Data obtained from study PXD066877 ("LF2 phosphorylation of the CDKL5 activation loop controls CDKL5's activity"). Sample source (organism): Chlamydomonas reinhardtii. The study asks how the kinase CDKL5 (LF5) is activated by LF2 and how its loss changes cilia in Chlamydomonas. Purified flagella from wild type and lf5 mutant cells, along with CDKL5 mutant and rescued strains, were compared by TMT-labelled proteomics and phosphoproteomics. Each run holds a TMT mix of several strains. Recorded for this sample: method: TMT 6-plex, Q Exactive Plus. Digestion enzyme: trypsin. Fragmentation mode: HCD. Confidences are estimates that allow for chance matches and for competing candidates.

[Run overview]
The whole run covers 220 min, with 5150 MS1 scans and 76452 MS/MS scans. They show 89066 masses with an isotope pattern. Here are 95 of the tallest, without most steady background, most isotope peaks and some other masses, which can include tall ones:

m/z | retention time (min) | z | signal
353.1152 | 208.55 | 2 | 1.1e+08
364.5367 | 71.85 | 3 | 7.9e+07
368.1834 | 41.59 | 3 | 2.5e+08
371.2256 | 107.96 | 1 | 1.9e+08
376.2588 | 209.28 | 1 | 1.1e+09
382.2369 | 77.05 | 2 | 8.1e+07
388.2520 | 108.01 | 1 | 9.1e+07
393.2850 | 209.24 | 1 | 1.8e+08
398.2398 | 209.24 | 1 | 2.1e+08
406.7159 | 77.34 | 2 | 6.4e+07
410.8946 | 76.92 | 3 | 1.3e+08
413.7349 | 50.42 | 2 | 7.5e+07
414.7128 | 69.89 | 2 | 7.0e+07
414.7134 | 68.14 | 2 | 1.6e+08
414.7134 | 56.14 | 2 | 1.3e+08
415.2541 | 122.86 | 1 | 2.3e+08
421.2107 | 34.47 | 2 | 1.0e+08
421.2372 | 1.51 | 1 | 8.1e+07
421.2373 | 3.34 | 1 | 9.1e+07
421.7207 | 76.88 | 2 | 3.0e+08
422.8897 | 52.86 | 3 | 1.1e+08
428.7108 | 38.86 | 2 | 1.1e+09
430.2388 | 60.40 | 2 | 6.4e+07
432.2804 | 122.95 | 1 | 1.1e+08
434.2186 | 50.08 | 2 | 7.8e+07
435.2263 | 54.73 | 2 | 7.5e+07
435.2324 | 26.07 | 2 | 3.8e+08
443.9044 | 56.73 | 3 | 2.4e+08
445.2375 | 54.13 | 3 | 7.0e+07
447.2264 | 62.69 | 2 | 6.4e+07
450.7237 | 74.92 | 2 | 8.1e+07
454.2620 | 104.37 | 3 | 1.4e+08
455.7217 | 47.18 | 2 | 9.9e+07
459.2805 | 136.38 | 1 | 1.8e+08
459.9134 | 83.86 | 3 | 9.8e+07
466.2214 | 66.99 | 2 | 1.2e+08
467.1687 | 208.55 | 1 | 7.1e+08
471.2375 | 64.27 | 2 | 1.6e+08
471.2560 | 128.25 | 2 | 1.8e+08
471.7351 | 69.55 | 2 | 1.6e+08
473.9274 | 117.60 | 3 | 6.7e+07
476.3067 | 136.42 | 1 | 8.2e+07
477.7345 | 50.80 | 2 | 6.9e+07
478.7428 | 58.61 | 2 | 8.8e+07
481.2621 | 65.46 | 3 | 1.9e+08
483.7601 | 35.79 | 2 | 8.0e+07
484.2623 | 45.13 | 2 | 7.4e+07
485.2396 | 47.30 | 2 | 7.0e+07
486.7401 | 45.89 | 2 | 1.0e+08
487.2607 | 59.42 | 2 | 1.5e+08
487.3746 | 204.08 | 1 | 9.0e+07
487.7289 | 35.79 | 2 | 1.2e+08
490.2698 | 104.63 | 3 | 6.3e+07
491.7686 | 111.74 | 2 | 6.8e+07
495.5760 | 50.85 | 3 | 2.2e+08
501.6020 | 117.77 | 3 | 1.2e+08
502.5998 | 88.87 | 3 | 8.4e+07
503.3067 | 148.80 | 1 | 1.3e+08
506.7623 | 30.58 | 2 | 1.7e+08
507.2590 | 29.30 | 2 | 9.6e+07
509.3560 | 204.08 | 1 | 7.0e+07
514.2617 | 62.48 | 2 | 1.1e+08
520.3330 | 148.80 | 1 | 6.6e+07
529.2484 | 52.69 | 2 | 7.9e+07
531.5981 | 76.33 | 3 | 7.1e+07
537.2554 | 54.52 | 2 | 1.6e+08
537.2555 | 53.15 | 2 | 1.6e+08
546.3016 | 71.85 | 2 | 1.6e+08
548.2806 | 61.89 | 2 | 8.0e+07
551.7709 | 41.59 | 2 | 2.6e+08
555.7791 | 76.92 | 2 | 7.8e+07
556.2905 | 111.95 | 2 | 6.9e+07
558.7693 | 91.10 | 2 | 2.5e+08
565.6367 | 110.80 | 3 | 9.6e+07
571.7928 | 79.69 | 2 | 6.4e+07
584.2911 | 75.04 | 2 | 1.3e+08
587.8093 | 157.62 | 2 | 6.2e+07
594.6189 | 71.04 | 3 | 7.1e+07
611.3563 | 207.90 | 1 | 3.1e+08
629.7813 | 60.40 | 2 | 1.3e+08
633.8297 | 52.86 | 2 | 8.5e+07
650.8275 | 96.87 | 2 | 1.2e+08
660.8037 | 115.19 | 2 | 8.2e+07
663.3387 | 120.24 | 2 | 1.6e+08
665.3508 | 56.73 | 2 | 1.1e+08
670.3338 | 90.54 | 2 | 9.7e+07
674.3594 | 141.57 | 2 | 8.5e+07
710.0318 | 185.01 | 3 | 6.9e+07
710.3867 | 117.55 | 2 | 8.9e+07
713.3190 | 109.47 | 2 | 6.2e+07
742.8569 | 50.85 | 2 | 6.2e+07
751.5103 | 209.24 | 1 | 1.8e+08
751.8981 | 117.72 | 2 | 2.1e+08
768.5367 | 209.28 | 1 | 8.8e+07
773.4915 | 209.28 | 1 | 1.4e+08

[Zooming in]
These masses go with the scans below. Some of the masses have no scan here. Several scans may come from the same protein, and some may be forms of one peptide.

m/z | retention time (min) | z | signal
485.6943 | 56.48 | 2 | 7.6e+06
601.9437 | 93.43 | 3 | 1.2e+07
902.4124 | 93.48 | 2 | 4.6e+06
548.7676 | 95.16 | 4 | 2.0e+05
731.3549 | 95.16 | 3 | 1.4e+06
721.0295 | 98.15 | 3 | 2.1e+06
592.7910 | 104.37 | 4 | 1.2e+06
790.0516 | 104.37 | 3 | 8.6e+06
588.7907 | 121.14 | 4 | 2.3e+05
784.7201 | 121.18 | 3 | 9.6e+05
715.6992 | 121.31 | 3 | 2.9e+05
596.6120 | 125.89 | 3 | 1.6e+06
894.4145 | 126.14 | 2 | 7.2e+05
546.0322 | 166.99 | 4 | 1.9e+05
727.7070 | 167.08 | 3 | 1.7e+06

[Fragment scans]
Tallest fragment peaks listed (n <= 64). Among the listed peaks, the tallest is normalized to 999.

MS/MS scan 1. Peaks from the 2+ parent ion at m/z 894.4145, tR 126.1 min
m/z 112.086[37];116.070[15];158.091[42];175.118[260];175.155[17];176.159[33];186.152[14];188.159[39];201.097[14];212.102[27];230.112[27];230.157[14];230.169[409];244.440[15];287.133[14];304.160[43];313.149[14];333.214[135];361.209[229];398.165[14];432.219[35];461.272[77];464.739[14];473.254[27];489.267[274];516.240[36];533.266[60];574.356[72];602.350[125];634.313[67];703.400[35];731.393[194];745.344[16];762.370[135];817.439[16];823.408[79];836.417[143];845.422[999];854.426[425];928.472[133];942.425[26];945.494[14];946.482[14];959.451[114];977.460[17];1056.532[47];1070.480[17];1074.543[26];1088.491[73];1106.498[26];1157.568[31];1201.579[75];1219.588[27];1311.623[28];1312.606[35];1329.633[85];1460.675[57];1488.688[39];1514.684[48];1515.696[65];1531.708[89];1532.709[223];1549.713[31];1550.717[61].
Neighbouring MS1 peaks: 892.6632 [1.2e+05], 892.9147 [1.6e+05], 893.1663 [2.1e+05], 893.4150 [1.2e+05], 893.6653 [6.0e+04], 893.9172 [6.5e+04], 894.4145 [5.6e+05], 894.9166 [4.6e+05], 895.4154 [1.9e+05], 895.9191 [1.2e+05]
Proposed sequence: (+229.16)-MQLENT(+79.97)QTTQER (99%)
Protein: Intraflagellar transport protein 74 (IFT74, Q6RCE1)
Fragment matches: 175.118 y1 +R | 304.160 y2 +E | 432.219 y3 +Q | 533.266 y4 +T | 634.313 y5 +T | 762.370 y6 +Q | 361.209 b1 +(+229.16)-M | 489.267 b2 +Q | 602.350 b3 +L | 731.393 b4 +E | 158.091 y1-NH3 | 287.133 y2-NH3 | 516.240 y4-NH3 | 745.344 y6-NH3 | 959.451 y8-H3PO4 | 1088.491 y9-H3PO4 | 1201.579 y10-H3PO4 | 1329.633 y11-H3PO4 | 928.472 b6-H3PO4 | 1056.532 b7-H3PO4 | 1157.568 b8-H3PO4 | 333.214 a1 | 461.272 a2 | 574.356 a3 | 703.400 a4 | 212.102 internal-QT-H2O | 230.112 internal-QT | 112.086 imm. R-NH3 | 230.169 tag ion

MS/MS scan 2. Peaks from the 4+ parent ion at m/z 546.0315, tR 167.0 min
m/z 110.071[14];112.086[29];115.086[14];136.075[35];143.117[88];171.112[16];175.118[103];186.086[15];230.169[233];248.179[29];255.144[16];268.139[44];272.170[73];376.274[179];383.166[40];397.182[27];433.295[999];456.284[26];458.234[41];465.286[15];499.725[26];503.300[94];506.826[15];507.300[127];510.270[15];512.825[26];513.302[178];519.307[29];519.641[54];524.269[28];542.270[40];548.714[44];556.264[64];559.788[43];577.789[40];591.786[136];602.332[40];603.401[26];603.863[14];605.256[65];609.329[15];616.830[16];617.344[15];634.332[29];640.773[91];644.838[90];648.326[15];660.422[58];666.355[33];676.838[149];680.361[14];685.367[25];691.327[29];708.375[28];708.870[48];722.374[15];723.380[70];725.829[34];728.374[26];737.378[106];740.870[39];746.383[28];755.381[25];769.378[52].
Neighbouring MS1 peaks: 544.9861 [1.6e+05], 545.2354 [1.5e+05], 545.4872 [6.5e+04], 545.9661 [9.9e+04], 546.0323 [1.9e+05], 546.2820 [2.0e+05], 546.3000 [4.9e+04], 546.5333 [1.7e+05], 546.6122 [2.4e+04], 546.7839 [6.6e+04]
Proposed sequence: (+42.01)-M(+15.99)DRPSS(+79.97)RGALALGAGGLGK(+229.16) (50%) / (+42.01)-M(+15.99)DRPS(+79.97)SRGALALGAGGLGK(+229.16) (45%)
The fragments leave the site open.
Protein: Intraflagellar transport protein 74 (IFT74, Q6RCE1)
Fragment matches for the leading candidate: 376.274 y1 +K(+229.16) | 433.295 y2 +G | 603.401 y4 +GL | 660.422 y5 +G | 548.714 b9^2+ | 605.256 b10^2+ +L | 640.773 b11^2+ +A | 725.829 b13^2+ +LG | 397.182 b3-CH4SO | 499.725 b9-H3PO4^2+ | 556.264 b10-H3PO4^2+ | 591.786 b11-H3PO4^2+ | 648.326 b12-H3PO4^2+ | 676.838 b13-H3PO4^2+ | 740.870 b15-H3PO4^2+ | 769.378 b16-H3PO4^2+ | 143.117 internal-LG-CO | 171.112 internal-LG | 186.086 internal-GAG | 112.086 imm. R-NH3 | 230.169 tag ion

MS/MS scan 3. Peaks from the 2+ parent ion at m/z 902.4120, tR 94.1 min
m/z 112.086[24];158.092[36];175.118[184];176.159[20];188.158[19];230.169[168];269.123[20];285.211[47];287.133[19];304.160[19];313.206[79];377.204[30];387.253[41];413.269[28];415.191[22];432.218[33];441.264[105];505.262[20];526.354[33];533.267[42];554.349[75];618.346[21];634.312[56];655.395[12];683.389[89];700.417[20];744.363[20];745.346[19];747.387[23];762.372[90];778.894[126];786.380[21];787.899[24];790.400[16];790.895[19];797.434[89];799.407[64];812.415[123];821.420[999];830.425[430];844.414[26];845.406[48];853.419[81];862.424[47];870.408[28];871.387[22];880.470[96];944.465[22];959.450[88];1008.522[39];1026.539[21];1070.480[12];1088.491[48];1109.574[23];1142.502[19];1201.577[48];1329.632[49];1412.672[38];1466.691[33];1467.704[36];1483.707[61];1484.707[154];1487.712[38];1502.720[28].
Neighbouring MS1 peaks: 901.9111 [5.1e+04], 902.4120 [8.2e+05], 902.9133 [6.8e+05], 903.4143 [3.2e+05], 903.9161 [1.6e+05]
Relative to scan 1, the neutral mass is about 16.00 Da heavier. Recurring here: that scan's y1, y2, y3, y4, y5 and y6. Shifted by that mass: scan 1's b1 to 377.204, b2 to 505.262, b3 to 618.346, b4 to 747.387.
Proposed sequence: (+229.16)-M(+15.99)QLENT(+79.97)QTTQER (99%)
Protein: Intraflagellar transport protein 74 (IFT74, Q6RCE1)
Fragment matches: 175.118 y1 +R | 304.160 y2 +E | 432.218 y3 +Q | 533.267 y4 +T | 634.312 y5 +T | 762.372 y6 +Q | 377.204 b1 +(+229.16)-M(+15.99) | 505.262 b2 +Q | 618.346 b3 +L | 747.387 b4 +E | 158.092 y1-NH3 | 287.133 y2-NH3 | 415.191 y3-NH3 | 744.363 y6-H2O | 745.346 y6-NH3 | 845.406 y7-H3PO4 | 959.450 y8-H3PO4 | 1088.491 y9-H3PO4 | 1201.577 y10-H3PO4 | 1329.632 y11-H3PO4 | 441.264 b2-CH4SO | 554.349 b3-CH4SO | 683.389 b4-CH4SO | 797.434 b5-CH4SO | 944.465 b6-H3PO4 | 853.419 precursor-H3PO4^2+ | 870.408 precursor-CH4SO^2+ | 112.086 imm. R-NH3 | 230.169 tag ion

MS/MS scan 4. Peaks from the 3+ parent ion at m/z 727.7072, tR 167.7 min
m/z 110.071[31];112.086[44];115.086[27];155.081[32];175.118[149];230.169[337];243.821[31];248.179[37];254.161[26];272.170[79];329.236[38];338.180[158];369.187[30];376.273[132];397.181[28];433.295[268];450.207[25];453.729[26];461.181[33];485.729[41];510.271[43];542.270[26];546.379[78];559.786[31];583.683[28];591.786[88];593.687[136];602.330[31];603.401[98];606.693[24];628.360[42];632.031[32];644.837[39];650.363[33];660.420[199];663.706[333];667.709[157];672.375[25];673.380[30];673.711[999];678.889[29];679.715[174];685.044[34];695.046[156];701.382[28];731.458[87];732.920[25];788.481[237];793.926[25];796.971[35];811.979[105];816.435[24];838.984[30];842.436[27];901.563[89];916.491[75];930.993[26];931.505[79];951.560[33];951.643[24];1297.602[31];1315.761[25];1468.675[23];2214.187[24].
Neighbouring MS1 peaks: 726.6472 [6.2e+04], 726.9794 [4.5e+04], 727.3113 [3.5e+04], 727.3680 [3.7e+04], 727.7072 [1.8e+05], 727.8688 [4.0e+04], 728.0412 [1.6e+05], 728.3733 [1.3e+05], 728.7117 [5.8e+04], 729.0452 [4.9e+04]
Proposed sequence: (+42.01)-M(+15.99)DRPS(+79.97)SRGALALGAGGLGK(+229.16) (50%) / (+42.01)-M(+15.99)DRPSS(+79.97)RGALALGAGGLGK(+229.16) (45%)
The fragments leave the site open.
Protein: Intraflagellar transport protein 74 (IFT74, Q6RCE1)
Fragment matches for the leading candidate: 376.273 y1 +K(+229.16) | 433.295 y2 +G | 546.379 y3 +L | 603.401 y4 +G | 660.420 y5 +G | 731.458 y6 +A | 788.481 y7 +G | 901.563 y8 +L | 461.181 b3 +(+42.01)-M(+15.99)DR | 811.979 y16-H3PO4^2+ | 397.181 b3-CH4SO | 591.786 b11-H3PO4^2+ | 695.046 precursor-H3PO4^3+ | 369.187 internal-DRP | 112.086 imm. R-NH3 | 230.169 tag ion

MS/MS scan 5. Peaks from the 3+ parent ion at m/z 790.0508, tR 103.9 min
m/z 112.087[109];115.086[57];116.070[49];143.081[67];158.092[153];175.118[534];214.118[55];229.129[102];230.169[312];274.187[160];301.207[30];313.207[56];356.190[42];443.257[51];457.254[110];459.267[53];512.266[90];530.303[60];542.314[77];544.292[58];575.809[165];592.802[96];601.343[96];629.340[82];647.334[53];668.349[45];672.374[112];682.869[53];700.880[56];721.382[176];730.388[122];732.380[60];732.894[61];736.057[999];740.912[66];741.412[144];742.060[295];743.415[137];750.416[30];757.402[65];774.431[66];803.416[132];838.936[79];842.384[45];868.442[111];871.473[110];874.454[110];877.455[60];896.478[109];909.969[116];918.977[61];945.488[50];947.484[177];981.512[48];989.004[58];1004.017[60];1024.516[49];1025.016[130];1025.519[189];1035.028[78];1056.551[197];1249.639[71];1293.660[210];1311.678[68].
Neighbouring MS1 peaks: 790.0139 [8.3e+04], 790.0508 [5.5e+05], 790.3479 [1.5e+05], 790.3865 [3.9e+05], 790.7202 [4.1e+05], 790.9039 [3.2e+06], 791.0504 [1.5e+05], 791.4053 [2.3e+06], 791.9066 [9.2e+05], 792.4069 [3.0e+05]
Proposed sequence: (+229.16)-M(+15.99)GT(+79.97)ASQRPGTGQQAAAAAAAAR (65%) / (+229.16)-M(+15.99)GTASQRPGT(+79.97)GQQAAAAAAAAR (20%) / (+229.16)-M(+15.99)GTAS(+79.97)QRPGTGQQAAAAAAAAR (15%)
The fragments leave the site open.
Protein: Intraflagellar transport protein 74 (IFT74, Q6RCE1)
Fragment matches for the leading candidate: 175.118 y1 +R | 459.267 y5 | 530.303 y6 +A | 601.343 y7 +A | 672.374 y8 +A | 743.415 y9 +A | 871.473 y10 +Q | 1056.551 y12 +GQ | 1311.678 y15 +PGT | 877.455 y19^2+ | 158.092 y1-NH3 | 229.129 y2-NH3 | 1293.660 y15-H2O | 647.334 y15-H2O^2+ | 868.442 y19-H2O^2+ | 918.977 y20-H3PO4^2+ | 947.484 y21-H3PO4^2+ | 214.118 internal-AAA | 112.087 imm. R-NH3 | 230.169 tag ion

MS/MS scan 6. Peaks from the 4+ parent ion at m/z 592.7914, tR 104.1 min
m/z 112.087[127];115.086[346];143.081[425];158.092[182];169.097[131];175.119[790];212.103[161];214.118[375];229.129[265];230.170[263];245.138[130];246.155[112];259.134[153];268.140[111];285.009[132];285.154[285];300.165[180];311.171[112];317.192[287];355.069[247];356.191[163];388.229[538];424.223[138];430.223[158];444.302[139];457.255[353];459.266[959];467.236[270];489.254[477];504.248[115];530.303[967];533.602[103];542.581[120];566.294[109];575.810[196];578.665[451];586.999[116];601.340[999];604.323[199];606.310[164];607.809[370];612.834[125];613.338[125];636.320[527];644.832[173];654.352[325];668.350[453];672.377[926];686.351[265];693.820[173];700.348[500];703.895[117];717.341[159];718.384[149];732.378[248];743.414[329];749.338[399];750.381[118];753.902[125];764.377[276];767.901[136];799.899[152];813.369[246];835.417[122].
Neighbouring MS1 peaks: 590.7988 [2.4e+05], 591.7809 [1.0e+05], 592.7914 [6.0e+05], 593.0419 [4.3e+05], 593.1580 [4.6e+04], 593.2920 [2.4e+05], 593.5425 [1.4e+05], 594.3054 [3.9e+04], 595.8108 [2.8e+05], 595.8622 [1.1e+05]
Proposed sequence: (+229.16)-M(+15.99)GTASQRPGT(+79.97)GQQAAAAAAAAR (98%)
Protein: Intraflagellar transport protein 74 (IFT74, Q6RCE1)
Fragment matches: 175.119 y1 +R | 246.155 y2 +A | 317.192 y3 +A | 388.229 y4 +A | 459.266 y5 +A | 530.303 y6 +A | 601.340 y7 +A | 672.377 y8 +A | 743.414 y9 +A | 606.310 b4 | 489.254 b7^2+ +SQR | 566.294 b9^2+ +PG | 749.338 b12^2+ +T(+79.97)GQ | 813.369 b13^2+ +Q | 158.092 y1-NH3 | 229.129 y2-NH3 | 300.165 y3-NH3 | 607.809 b10-H3PO4^2+ | 636.320 b11-H3PO4^2+ | 700.348 b12-H3PO4^2+ | 764.377 b13-H3PO4^2+ | 799.899 b14-H3PO4^2+ | 835.417 b15-H3PO4^2+ | 115.086 internal-AA-CO | 143.081 internal-AA | 214.118 internal-AAA | 285.154 internal-AAAA | 112.087 imm. R-NH3 | 230.170 tag ion

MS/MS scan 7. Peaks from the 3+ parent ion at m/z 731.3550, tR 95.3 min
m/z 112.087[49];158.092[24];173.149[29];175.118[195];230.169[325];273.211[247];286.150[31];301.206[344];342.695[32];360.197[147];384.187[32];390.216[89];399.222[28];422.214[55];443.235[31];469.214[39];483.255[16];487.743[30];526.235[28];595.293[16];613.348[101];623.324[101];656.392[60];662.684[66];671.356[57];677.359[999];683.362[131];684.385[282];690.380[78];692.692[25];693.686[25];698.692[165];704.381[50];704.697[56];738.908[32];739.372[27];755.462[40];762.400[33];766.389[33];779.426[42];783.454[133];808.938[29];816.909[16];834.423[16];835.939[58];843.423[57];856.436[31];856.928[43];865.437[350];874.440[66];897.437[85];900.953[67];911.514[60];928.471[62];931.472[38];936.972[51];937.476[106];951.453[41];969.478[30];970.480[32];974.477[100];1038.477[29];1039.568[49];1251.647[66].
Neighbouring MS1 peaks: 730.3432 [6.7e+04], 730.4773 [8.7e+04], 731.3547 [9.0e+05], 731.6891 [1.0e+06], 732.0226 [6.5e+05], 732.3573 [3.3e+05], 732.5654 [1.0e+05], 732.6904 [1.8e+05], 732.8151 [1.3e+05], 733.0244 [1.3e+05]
Proposed sequence: (+229.16)-APTGGAVQQPDRPM(+15.99)T(+79.97)GQR (99%)
Protein: Intraflagellar transport protein 74 (IFT74, Q6RCE1)
Fragment matches: 175.118 y1 +R | 360.197 y3 +GQ | 301.206 b1 +(+229.16)-A | 613.348 b5 | 684.385 b6 +A | 783.454 b7 +V | 911.514 b8 +Q | 1039.568 b9 +Q | 1251.647 b11 +PD | 704.381 b12^2+ +R | 158.092 y1-NH3 | 286.150 y2-NH3 | 443.235 y4-H3PO4 | 843.423 y7-H3PO4 | 422.214 y7-H3PO4^2+ | 897.437 y17-H3PO4^2+ | 273.211 a1 | 656.392 a6 | 755.462 a7 | 698.692 precursor-H3PO4^3+ | 384.187 internal-PTGGA | 483.255 internal-PTGGAV | 112.087 imm. R-NH3 | 230.169 tag ion

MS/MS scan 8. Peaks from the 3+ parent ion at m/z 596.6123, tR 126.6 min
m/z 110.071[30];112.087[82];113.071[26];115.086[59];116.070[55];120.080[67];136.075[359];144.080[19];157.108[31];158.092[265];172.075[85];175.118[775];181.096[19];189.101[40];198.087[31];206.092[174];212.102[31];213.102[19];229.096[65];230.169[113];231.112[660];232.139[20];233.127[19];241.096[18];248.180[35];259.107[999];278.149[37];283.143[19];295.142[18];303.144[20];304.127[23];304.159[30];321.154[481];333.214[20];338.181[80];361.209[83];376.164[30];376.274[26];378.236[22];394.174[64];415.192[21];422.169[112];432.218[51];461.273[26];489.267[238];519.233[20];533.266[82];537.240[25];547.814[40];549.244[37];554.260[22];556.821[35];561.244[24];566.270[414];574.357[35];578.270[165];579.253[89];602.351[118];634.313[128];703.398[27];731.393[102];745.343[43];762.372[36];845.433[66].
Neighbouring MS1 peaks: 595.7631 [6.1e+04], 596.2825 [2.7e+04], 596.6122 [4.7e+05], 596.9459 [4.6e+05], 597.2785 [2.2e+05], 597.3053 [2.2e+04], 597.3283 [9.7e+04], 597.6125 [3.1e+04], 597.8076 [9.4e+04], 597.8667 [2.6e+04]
Same neutral mass as scan 1, at another charge and at about the same time. Shared peaks include scan 1's b3, b4, y1, y2, y3, y4, y5 and y6.
Proposed sequence: (+229.16)-MQLENT(+79.97)QTTQER (99%)
Protein: Intraflagellar transport protein 74 (IFT74, Q6RCE1)
Fragment matches: 175.118 y1 +R | 304.159 y2 +E | 432.218 y3 +Q | 533.266 y4 +T | 634.313 y5 +T | 762.372 y6 +Q | 361.209 b1 +(+229.16)-M | 489.267 b2 +Q | 602.351 b3 +L | 731.393 b4 +E | 845.433 b5 +N | 157.108 y1-H2O | 158.092 y1-NH3 | 415.192 y3-NH3 | 745.343 y6-NH3 | 333.214 a1 | 461.273 a2 | 574.357 a3 | 703.398 a4 | 112.087 imm. R-NH3 | 230.169 tag ion

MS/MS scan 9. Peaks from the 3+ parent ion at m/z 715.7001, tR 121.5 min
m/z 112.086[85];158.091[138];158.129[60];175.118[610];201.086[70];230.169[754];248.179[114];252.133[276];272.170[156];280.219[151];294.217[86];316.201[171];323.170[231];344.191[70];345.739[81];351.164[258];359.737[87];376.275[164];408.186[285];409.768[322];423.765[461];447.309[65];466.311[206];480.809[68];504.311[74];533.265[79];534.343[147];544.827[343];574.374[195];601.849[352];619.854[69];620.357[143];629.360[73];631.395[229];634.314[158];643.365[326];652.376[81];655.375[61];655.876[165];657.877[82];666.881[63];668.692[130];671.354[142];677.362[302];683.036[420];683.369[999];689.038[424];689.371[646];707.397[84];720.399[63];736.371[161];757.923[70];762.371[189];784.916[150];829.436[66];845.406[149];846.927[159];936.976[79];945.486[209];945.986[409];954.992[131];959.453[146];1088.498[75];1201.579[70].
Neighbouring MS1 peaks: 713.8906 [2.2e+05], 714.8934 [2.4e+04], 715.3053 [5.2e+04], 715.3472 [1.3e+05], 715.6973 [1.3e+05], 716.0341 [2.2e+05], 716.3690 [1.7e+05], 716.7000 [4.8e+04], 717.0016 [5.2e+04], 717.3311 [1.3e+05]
Against scan 8, the neutral mass is about 357.26 Da heavier. Shared peaks include that scan's y1, y4, y5 and y6.
Proposed sequence: (+229.16)-K(+229.16)MQLENT(+79.97)QTTQER (99%)
Protein: Intraflagellar transport protein 74 (IFT74, Q6RCE1)
Fragment matches: 175.118 y1 +R | 533.265 y4 +TQE | 634.314 y5 +T | 762.371 y6 +Q | 294.217 b1^2+ +(+229.16)-K(+229.16) | 359.737 b2^2+ +M | 423.765 b3^2+ +Q | 544.827 b5^2+ +LE | 601.849 b6^2+ +N | 158.091 y1-NH3 | 845.406 y7-H3PO4 | 959.453 y8-H3PO4 | 1088.498 y9-H3PO4 | 1201.579 y10-H3PO4 | 643.365 b7-H3PO4^2+ | 707.397 b8-H3PO4^2+ | 757.923 b9-H3PO4^2+ | 683.036 precursor-H3PO4^3+ | 112.086 imm. R-NH3 | 230.169 tag ion | 683.369 precursor-H3PO4^3+ iso1

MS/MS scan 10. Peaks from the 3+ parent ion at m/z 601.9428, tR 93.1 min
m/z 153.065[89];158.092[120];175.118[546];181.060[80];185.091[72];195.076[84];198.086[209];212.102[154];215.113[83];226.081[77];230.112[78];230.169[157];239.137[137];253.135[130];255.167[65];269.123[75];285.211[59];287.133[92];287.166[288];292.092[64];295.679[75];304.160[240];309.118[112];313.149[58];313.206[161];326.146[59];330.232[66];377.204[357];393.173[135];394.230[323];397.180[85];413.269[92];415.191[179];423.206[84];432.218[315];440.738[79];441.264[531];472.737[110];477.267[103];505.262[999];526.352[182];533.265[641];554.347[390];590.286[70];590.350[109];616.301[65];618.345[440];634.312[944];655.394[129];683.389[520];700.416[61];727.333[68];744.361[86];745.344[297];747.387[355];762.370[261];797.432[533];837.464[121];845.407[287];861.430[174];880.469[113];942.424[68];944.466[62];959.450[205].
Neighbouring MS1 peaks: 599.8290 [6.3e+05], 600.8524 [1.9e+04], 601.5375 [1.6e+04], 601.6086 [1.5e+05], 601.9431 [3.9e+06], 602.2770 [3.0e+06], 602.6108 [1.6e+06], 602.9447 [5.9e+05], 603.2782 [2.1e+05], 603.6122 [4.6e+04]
The same neutral mass as scan 3, at another charge. Recurring here: scan 3's b3, b4, y1, y2, y3, y4, y5 and y6.
Proposed sequence: (+229.16)-M(+15.99)QLENT(+79.97)QTTQER (99%)
Protein: Intraflagellar transport protein 74 (IFT74, Q6RCE1)
Fragment matches: 175.118 y1 +R | 304.160 y2 +E | 432.218 y3 +Q | 533.265 y4 +T | 634.312 y5 +T | 762.370 y6 +Q | 377.204 b1 +(+229.16)-M(+15.99) | 505.262 b2 +Q | 618.345 b3 +L | 747.387 b4 +E | 861.430 b5 +N | 158.092 y1-NH3 | 287.133 y2-NH3 | 415.191 y3-NH3 | 616.301 y5-H2O | 744.361 y6-H2O | 745.344 y6-NH3 | 845.407 y7-H3PO4 | 423.206 y7-H3PO4^2+ | 959.450 y8-H3PO4 | 441.264 b2-CH4SO | 554.347 b3-CH4SO | 683.389 b4-CH4SO | 797.432 b5-CH4SO | 944.466 b6-H3PO4 | 477.267 a2 | 590.350 a3 | 212.102 internal-QT-H2O | 230.112 internal-QT | 230.169 tag ion

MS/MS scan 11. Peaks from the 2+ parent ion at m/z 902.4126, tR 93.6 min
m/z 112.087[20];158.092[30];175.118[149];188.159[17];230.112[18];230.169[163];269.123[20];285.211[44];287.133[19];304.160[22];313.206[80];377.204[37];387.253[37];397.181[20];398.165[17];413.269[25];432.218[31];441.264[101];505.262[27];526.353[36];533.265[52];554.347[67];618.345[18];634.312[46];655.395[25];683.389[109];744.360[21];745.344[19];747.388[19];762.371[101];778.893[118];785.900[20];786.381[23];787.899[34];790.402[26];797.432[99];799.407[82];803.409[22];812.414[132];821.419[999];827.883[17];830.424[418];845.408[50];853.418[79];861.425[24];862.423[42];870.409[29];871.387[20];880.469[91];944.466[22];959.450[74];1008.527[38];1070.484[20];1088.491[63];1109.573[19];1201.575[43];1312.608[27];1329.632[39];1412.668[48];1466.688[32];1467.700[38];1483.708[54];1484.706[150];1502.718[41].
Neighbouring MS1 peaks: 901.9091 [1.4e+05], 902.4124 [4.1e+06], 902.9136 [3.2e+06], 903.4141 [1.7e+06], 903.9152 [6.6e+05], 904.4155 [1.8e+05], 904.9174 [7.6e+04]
The same precursor as scan 3. The peaks in common include scan 3's b3, b4, y1, y2, y3, y4, y5 and y6.
Proposed sequence: (+229.16)-M(+15.99)QLENT(+79.97)QTTQER (99%)
Protein: Intraflagellar transport protein 74 (IFT74, Q6RCE1)
Fragment matches: 175.118 y1 +R | 304.160 y2 +E | 432.218 y3 +Q | 533.265 y4 +T | 634.312 y5 +T | 762.371 y6 +Q | 377.204 b1 +(+229.16)-M(+15.99) | 505.262 b2 +Q | 618.345 b3 +L | 747.388 b4 +E | 861.425 b5 +N | 158.092 y1-NH3 | 287.133 y2-NH3 | 744.360 y6-H2O | 745.344 y6-NH3 | 845.408 y7-H3PO4 | 959.450 y8-H3PO4 | 1088.491 y9-H3PO4 | 1201.575 y10-H3PO4 | 1329.632 y11-H3PO4 | 441.264 b2-CH4SO | 554.347 b3-CH4SO | 683.389 b4-CH4SO | 797.432 b5-CH4SO | 944.466 b6-H3PO4 | 853.418 precursor-H3PO4^2+ | 870.409 precursor-CH4SO^2+ | 112.087 imm. R-NH3 | 230.169 tag ion

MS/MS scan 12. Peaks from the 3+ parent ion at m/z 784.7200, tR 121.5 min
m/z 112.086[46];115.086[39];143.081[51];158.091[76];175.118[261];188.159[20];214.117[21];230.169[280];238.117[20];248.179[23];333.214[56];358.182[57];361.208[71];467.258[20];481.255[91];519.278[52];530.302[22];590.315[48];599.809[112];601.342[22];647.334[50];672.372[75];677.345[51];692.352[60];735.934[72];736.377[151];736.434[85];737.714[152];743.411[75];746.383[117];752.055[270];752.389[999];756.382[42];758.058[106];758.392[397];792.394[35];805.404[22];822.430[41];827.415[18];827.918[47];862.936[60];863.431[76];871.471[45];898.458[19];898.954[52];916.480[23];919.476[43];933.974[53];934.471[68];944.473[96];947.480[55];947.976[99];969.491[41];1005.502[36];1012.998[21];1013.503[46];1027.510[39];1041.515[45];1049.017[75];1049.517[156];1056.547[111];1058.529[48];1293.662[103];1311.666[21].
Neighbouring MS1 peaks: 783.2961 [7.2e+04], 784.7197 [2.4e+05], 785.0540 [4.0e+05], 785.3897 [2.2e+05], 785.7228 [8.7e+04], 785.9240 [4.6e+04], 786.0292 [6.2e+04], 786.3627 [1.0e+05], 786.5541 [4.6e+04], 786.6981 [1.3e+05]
Against scan 6, the neutral mass is about 16.00 Da lighter. The peaks in common include scan 6's y1, y6, y7, y8 and y9. Moved by the same mass, divided by the ion's charge: that scan's b4 to 590.315, b7^2+ to 481.255.
Proposed sequence: (+229.16)-MGTASQRPGT(+79.97)GQQAAAAAAAAR (99%)
Protein: Intraflagellar transport protein 74 (IFT74, Q6RCE1)
Fragment matches: 175.118 y1 +R | 530.302 y6 | 601.342 y7 +A | 672.372 y8 +A | 743.411 y9 +A | 871.471 y10 +Q | 1056.547 y12 +GQ | 361.208 b1 +(+229.16)-M | 519.278 b3 +GT | 590.315 b4 +A | 677.345 b5 +S | 805.404 b6 +Q | 481.255 b7^2+ +R | 158.091 y1-NH3 | 1293.662 y15-H3PO4 | 647.334 y15-H3PO4^2+ | 947.480 y21-H3PO4^2+ | 944.473 b7-NH3 | 599.809 b10-H3PO4^2+ | 692.352 b12-H3PO4^2+ | 756.382 b13-H3PO4^2+ | 827.415 b15-H3PO4^2+ | 862.936 b16-H3PO4^2+ | 898.458 b17-H3PO4^2+ | 933.974 b18-H3PO4^2+ | 969.491 b19-H3PO4^2+ | 333.214 a1 | 752.055 precursor-H3PO4^3+ | 214.117 internal-AAA | 112.086 imm. R-NH3 | 230.169 tag ion | 863.431 b16-H3PO4^2+ iso1 | 934.471 b18-H3PO4^2+ iso1 | 947.976 y21-H3PO4^2+ iso1

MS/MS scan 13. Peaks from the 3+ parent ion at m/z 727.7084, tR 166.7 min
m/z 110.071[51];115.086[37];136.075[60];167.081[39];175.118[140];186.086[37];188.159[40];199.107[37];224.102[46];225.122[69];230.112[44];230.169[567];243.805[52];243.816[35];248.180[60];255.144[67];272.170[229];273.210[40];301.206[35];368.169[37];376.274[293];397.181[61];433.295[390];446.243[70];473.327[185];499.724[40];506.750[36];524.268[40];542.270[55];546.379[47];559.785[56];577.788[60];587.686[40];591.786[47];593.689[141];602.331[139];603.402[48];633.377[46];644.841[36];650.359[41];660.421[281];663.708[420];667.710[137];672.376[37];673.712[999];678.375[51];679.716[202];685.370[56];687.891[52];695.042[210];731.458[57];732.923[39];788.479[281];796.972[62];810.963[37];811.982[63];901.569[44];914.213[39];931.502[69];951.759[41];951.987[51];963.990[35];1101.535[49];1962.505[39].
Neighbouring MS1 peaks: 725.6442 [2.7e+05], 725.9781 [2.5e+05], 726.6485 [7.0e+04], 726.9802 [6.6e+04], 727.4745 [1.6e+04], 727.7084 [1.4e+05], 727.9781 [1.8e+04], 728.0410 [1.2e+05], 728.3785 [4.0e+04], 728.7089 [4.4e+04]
Proposed sequence: (+42.01)-M(+15.99)DRPSS(+79.97)RGALALGAGGLGK(+229.16) (50%) / (+42.01)-M(+15.99)DRPS(+79.97)SRGALALGAGGLGK(+229.16) (50%)
The fragments leave the site open.
Protein: Intraflagellar transport protein 74 (IFT74, Q6RCE1)
Fragment matches for the leading candidate: 376.274 y1 +K(+229.16) | 433.295 y2 +G | 546.379 y3 +L | 603.402 y4 +G | 660.421 y5 +G | 731.458 y6 +A | 788.479 y7 +G | 901.569 y8 +L | 811.982 y16-H3PO4^2+ | 397.181 b3-CH4SO | 499.724 b9-H3PO4^2+ | 591.786 b11-H3PO4^2+ | 695.042 precursor-H3PO4^3+ | 186.086 internal-GAG | 230.169 tag ion

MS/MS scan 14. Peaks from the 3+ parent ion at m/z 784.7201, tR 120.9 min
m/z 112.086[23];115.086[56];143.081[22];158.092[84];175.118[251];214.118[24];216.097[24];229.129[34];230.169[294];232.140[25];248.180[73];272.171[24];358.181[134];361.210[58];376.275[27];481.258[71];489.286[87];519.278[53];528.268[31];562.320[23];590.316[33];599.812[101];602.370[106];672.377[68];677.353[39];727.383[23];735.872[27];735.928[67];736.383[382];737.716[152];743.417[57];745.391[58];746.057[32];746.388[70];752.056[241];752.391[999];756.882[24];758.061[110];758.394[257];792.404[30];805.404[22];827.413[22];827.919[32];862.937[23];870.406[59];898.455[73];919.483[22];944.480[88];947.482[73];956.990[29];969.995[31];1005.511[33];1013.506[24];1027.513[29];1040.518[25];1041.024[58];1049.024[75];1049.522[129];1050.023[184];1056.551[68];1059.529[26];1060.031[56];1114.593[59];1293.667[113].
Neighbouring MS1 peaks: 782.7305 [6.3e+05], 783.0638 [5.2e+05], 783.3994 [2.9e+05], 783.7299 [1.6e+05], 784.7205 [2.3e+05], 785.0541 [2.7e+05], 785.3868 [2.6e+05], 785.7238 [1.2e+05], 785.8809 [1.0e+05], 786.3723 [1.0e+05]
The same precursor as scan 12. Shared peaks include that scan's b4, b5, b6, b7^2+, y1, y8, y9 and y12.
Proposed sequence: (+229.16)-MGTASQRPGT(+79.97)GQQAAAAAAAAR (99%)
Protein: Intraflagellar transport protein 74 (IFT74, Q6RCE1)
Fragment matches: 175.118 y1 +R | 672.377 y8 | 743.417 y9 +A | 1056.551 y12 +GQQ | 361.210 b1 +(+229.16)-M | 519.278 b3 +GT | 590.316 b4 +A | 677.353 b5 +S | 805.404 b6 +Q | 481.258 b7^2+ +R | 158.092 y1-NH3 | 229.129 y2-NH3 | 1293.667 y15-H3PO4 | 947.482 y21-H3PO4^2+ | 944.480 b7-NH3 | 599.812 b10-H3PO4^2+ | 827.413 b15-H3PO4^2+ | 862.937 b16-H3PO4^2+ | 898.455 b17-H3PO4^2+ | 562.320 a4 | 752.056 precursor-H3PO4^3+ | 214.118 internal-AAA | 112.086 imm. R-NH3 | 230.169 tag ion | 827.919 b15-H3PO4^2+ iso1

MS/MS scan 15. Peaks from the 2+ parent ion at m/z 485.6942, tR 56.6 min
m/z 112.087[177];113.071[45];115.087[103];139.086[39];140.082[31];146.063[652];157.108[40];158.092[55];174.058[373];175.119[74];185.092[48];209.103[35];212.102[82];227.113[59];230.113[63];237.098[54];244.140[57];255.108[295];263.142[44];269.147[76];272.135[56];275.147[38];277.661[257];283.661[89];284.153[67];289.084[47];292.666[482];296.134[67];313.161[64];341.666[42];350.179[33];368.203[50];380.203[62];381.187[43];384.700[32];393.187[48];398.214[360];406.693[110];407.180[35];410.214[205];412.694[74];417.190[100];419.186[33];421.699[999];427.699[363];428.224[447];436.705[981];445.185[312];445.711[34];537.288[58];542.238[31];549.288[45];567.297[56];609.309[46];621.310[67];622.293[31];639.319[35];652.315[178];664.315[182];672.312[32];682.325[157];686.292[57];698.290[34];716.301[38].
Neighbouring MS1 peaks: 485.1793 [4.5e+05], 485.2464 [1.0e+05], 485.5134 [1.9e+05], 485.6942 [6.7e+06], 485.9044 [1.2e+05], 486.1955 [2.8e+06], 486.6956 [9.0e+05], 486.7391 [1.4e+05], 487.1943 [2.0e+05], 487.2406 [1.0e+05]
Proposed sequence: (+42.01)-MDRPSS(+79.97)R (65%) / (+42.01)-MDRPS(+79.97)SR (30%)
The fragments leave the site open.
Protein: Intraflagellar transport protein 74 (IFT74, Q6RCE1)
Fragment matches for the leading candidate: 175.119 y1 +R | 174.058 b1 +(+42.01)-M | 289.084 b2 +D | 445.185 b3 +R | 542.238 b4 +P | 157.108 y1-H2O | 158.092 y1-NH3 | 244.140 y2-H3PO4 | 428.224 y4-H3PO4 | 292.666 y5-H3PO4^2+ | 350.179 y6-H3PO4^2+ | 698.290 b6-H3PO4 | 146.063 a1 | 417.190 a3 | 436.705 precursor-H3PO4^2+ | 185.092 internal-PS | 272.135 internal-DR | 112.087 imm. R-NH3

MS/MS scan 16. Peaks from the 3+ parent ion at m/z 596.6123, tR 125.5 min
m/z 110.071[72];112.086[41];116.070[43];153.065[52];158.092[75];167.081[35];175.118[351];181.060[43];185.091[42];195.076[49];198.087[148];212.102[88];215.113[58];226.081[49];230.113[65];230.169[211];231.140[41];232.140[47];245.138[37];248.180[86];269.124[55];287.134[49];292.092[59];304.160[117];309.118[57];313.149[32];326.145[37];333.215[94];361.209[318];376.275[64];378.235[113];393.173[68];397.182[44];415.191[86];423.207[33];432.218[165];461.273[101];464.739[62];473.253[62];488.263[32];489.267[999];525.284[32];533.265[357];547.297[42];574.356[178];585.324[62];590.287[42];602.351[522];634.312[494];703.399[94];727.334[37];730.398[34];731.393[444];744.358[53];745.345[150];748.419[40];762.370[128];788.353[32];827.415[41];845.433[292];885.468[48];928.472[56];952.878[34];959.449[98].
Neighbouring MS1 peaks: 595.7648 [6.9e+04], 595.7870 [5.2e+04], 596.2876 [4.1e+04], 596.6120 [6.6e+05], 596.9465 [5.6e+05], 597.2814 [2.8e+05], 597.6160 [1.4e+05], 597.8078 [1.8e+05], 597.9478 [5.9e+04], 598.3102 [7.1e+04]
Same precursor as scan 8. Recurring here: scan 8's b4, b5, y1, y2, y3, y4, y5 and y6.
Proposed sequence: (+229.16)-MQLENT(+79.97)QTTQER (99%)
Protein: Intraflagellar transport protein 74 (IFT74, Q6RCE1)
Fragment matches: 175.118 y1 +R | 304.160 y2 +E | 432.218 y3 +Q | 533.265 y4 +T | 634.312 y5 +T | 762.370 y6 +Q | 361.209 b1 +(+229.16)-M | 489.267 b2 +Q | 602.351 b3 +L | 731.393 b4 +E | 845.433 b5 +N | 158.092 y1-NH3 | 287.134 y2-NH3 | 415.191 y3-NH3 | 744.358 y6-H2O | 745.345 y6-NH3 | 423.207 y7-H3PO4^2+ | 959.449 y8-H3PO4 | 585.324 b3-NH3 | 928.472 b6-H3PO4 | 333.215 a1 | 461.273 a2 | 574.356 a3 | 703.399 a4 | 212.102 internal-QT-H2O | 230.113 internal-QT | 112.086 imm. R-NH3 | 230.169 tag ion

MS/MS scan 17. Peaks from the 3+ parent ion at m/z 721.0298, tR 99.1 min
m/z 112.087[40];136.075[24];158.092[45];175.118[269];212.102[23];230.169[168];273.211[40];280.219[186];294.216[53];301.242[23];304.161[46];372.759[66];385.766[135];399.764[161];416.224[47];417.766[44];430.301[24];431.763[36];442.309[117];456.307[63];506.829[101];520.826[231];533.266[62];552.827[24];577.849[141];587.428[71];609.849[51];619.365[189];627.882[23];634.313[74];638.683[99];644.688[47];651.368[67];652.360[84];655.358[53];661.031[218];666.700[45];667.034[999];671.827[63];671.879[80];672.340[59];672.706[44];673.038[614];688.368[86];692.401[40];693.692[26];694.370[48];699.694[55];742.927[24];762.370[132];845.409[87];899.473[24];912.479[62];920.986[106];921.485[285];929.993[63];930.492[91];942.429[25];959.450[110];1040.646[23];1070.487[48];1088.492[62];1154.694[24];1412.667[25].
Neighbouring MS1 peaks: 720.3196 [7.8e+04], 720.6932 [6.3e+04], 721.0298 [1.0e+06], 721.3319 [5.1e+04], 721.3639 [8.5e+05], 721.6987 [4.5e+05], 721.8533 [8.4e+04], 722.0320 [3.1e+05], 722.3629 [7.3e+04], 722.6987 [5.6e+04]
Compared with scan 9, the neutral mass is about 15.99 Da heavier. Shared peaks include that scan's b1^2+, y1, y4, y5 and y6. Moved by the same mass, divided by the ion's charge: scan 9's b3^2+ to 431.763, b5^2+ to 552.827, b6^2+ to 609.849.
Proposed sequence: (+229.16)-K(+229.16)M(+15.99)QLENT(+79.97)QTTQER (99%)
Protein: Intraflagellar transport protein 74 (IFT74, Q6RCE1)
Fragment matches: 175.118 y1 +R | 304.161 y2 +E | 533.266 y4 +TQ | 634.313 y5 +T | 762.370 y6 +Q | 587.428 b1 +(+229.16)-K(+229.16) | 294.216 b1^2+ | 431.763 b3^2+ +M(+15.99)Q | 552.827 b5^2+ +LE | 609.849 b6^2+ +N | 158.092 y1-NH3 | 845.409 y7-H3PO4 | 959.450 y8-H3PO4 | 1088.492 y9-H3PO4 | 1040.646 b5-CH4SO | 1154.694 b6-CH4SO | 651.368 b7-H3PO4^2+ | 688.368 precursor-H3PO4^3+ | 699.694 precursor-CH4SO^3+ | 112.087 imm. R-NH3 | 230.169 tag ion

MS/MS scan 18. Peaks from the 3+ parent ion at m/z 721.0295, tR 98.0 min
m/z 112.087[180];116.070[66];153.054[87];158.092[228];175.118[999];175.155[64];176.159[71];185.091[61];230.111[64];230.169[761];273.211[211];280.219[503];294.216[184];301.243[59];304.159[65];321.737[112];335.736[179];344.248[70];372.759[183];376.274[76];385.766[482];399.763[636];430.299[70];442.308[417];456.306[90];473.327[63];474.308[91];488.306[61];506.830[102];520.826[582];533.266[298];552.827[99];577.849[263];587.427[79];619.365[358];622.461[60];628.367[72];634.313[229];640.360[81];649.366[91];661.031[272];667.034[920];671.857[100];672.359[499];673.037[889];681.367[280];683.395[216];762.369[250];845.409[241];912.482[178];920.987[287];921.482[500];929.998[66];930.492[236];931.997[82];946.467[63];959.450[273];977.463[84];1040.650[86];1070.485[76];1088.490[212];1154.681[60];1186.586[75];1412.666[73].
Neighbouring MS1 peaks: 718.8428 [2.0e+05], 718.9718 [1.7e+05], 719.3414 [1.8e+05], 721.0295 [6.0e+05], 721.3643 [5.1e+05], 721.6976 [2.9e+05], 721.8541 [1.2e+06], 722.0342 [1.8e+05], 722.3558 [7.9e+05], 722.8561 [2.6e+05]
The same precursor as scan 17. Recurring here: scan 17's b1, b1^2+, b5^2+, y1, y2, y4, y5 and y6.
Proposed sequence: (+229.16)-K(+229.16)M(+15.99)QLENT(+79.97)QTTQER (99%)
Protein: Intraflagellar transport protein 74 (IFT74, Q6RCE1)
Fragment matches: 175.118 y1 +R | 304.159 y2 +E | 533.266 y4 +TQ | 634.313 y5 +T | 762.369 y6 +Q | 587.427 b1 +(+229.16)-K(+229.16) | 294.216 b1^2+ | 488.306 b4^2+ +M(+15.99)QL | 552.827 b5^2+ +E | 158.092 y1-NH3 | 845.409 y7-H3PO4 | 959.450 y8-H3PO4 | 1088.490 y9-H3PO4 | 1040.650 b5-CH4SO | 112.087 imm. R-NH3 | 230.169 tag ion

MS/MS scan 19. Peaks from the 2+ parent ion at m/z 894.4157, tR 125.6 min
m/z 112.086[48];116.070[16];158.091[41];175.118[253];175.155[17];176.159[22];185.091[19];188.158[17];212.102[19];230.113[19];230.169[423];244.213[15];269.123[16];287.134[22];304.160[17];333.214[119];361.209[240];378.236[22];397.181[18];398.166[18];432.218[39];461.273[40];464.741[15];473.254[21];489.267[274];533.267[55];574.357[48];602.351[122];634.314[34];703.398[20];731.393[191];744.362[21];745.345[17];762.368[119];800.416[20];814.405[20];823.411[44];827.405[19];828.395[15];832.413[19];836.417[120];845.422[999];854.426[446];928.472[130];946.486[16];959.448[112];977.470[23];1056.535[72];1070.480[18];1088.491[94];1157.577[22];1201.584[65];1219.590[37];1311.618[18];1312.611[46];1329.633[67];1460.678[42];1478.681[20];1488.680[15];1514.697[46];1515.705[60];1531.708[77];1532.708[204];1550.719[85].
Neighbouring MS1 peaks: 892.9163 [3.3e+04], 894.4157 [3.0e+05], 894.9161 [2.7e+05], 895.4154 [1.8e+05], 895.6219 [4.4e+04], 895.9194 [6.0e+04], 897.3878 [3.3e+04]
The same neutral mass as scan 8, at another charge. Recurring here: that scan's b3, b4, y1, y2, y3, y4, y5 and y6.
Proposed sequence: (+229.16)-MQLENT(+79.97)QTTQER (99%)
Protein: Intraflagellar transport protein 74 (IFT74, Q6RCE1)
Fragment matches: 175.118 y1 +R | 304.160 y2 +E | 432.218 y3 +Q | 533.267 y4 +T | 634.314 y5 +T | 762.368 y6 +Q | 361.209 b1 +(+229.16)-M | 489.267 b2 +Q | 602.351 b3 +L | 731.393 b4 +E | 158.091 y1-NH3 | 287.134 y2-NH3 | 744.362 y6-H2O | 745.345 y6-NH3 | 959.448 y8-H3PO4 | 1088.491 y9-H3PO4 | 1201.584 y10-H3PO4 | 1329.633 y11-H3PO4 | 928.472 b6-H3PO4 | 1056.535 b7-H3PO4 | 1157.577 b8-H3PO4 | 333.214 a1 | 461.273 a2 | 574.357 a3 | 703.398 a4 | 845.422 precursor-H3PO4^2+ | 212.102 internal-QT-H2O | 230.113 internal-QT | 112.086 imm. R-NH3 | 230.169 tag ion

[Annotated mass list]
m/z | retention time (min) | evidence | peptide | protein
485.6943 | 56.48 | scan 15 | (+42.01)-MDRPSS(+79.97)R (site uncertain) | IFT74
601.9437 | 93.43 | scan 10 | (+229.16)-M(+15.99)QLENT(+79.97)QTTQER | IFT74
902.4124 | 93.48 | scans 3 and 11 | (+229.16)-M(+15.99)QLENT(+79.97)QTTQER | IFT74
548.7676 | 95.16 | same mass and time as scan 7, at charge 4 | (+229.16)-APTGGAVQQPDRPM(+15.99)T(+79.97)GQR | IFT74
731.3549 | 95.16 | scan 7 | (+229.16)-APTGGAVQQPDRPM(+15.99)T(+79.97)GQR | IFT74
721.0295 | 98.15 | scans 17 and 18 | (+229.16)-K(+229.16)M(+15.99)QLENT(+79.97)QTTQER | IFT74
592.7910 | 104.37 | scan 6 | (+229.16)-M(+15.99)GTASQRPGT(+79.97)GQQAAAAAAAAR | IFT74
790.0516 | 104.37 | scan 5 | (+229.16)-M(+15.99)GT(+79.97)ASQRPGTGQQAAAAAAAAR (site uncertain) | IFT74
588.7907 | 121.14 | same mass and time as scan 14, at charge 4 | (+229.16)-MGTASQRPGT(+79.97)GQQAAAAAAAAR | IFT74
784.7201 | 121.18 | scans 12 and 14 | (+229.16)-MGTASQRPGT(+79.97)GQQAAAAAAAAR | IFT74
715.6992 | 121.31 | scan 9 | (+229.16)-K(+229.16)MQLENT(+79.97)QTTQER | IFT74
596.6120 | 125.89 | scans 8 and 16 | (+229.16)-MQLENT(+79.97)QTTQER | IFT74
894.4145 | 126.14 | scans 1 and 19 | (+229.16)-MQLENT(+79.97)QTTQER | IFT74
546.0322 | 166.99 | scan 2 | (+42.01)-M(+15.99)DRPSS(+79.97)RGALALGAGGLGK(+229.16) (site uncertain) | IFT74
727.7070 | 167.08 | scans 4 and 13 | (+42.01)-M(+15.99)DRPS(+79.97)SRGALALGAGGLGK(+229.16) (site uncertain) | IFT74

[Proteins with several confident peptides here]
- Scans 1, 2, 3, 4, 5, 6, 7, 8, 9, 10, 11, 12, 13, 14, 15, 16, 17, 18 and 19: 6 peptides of Intraflagellar transport protein 74 (IFT74, Q6RCE1). These scans cover residues 1-37, 81-102 and 475-487 of its 641 residues.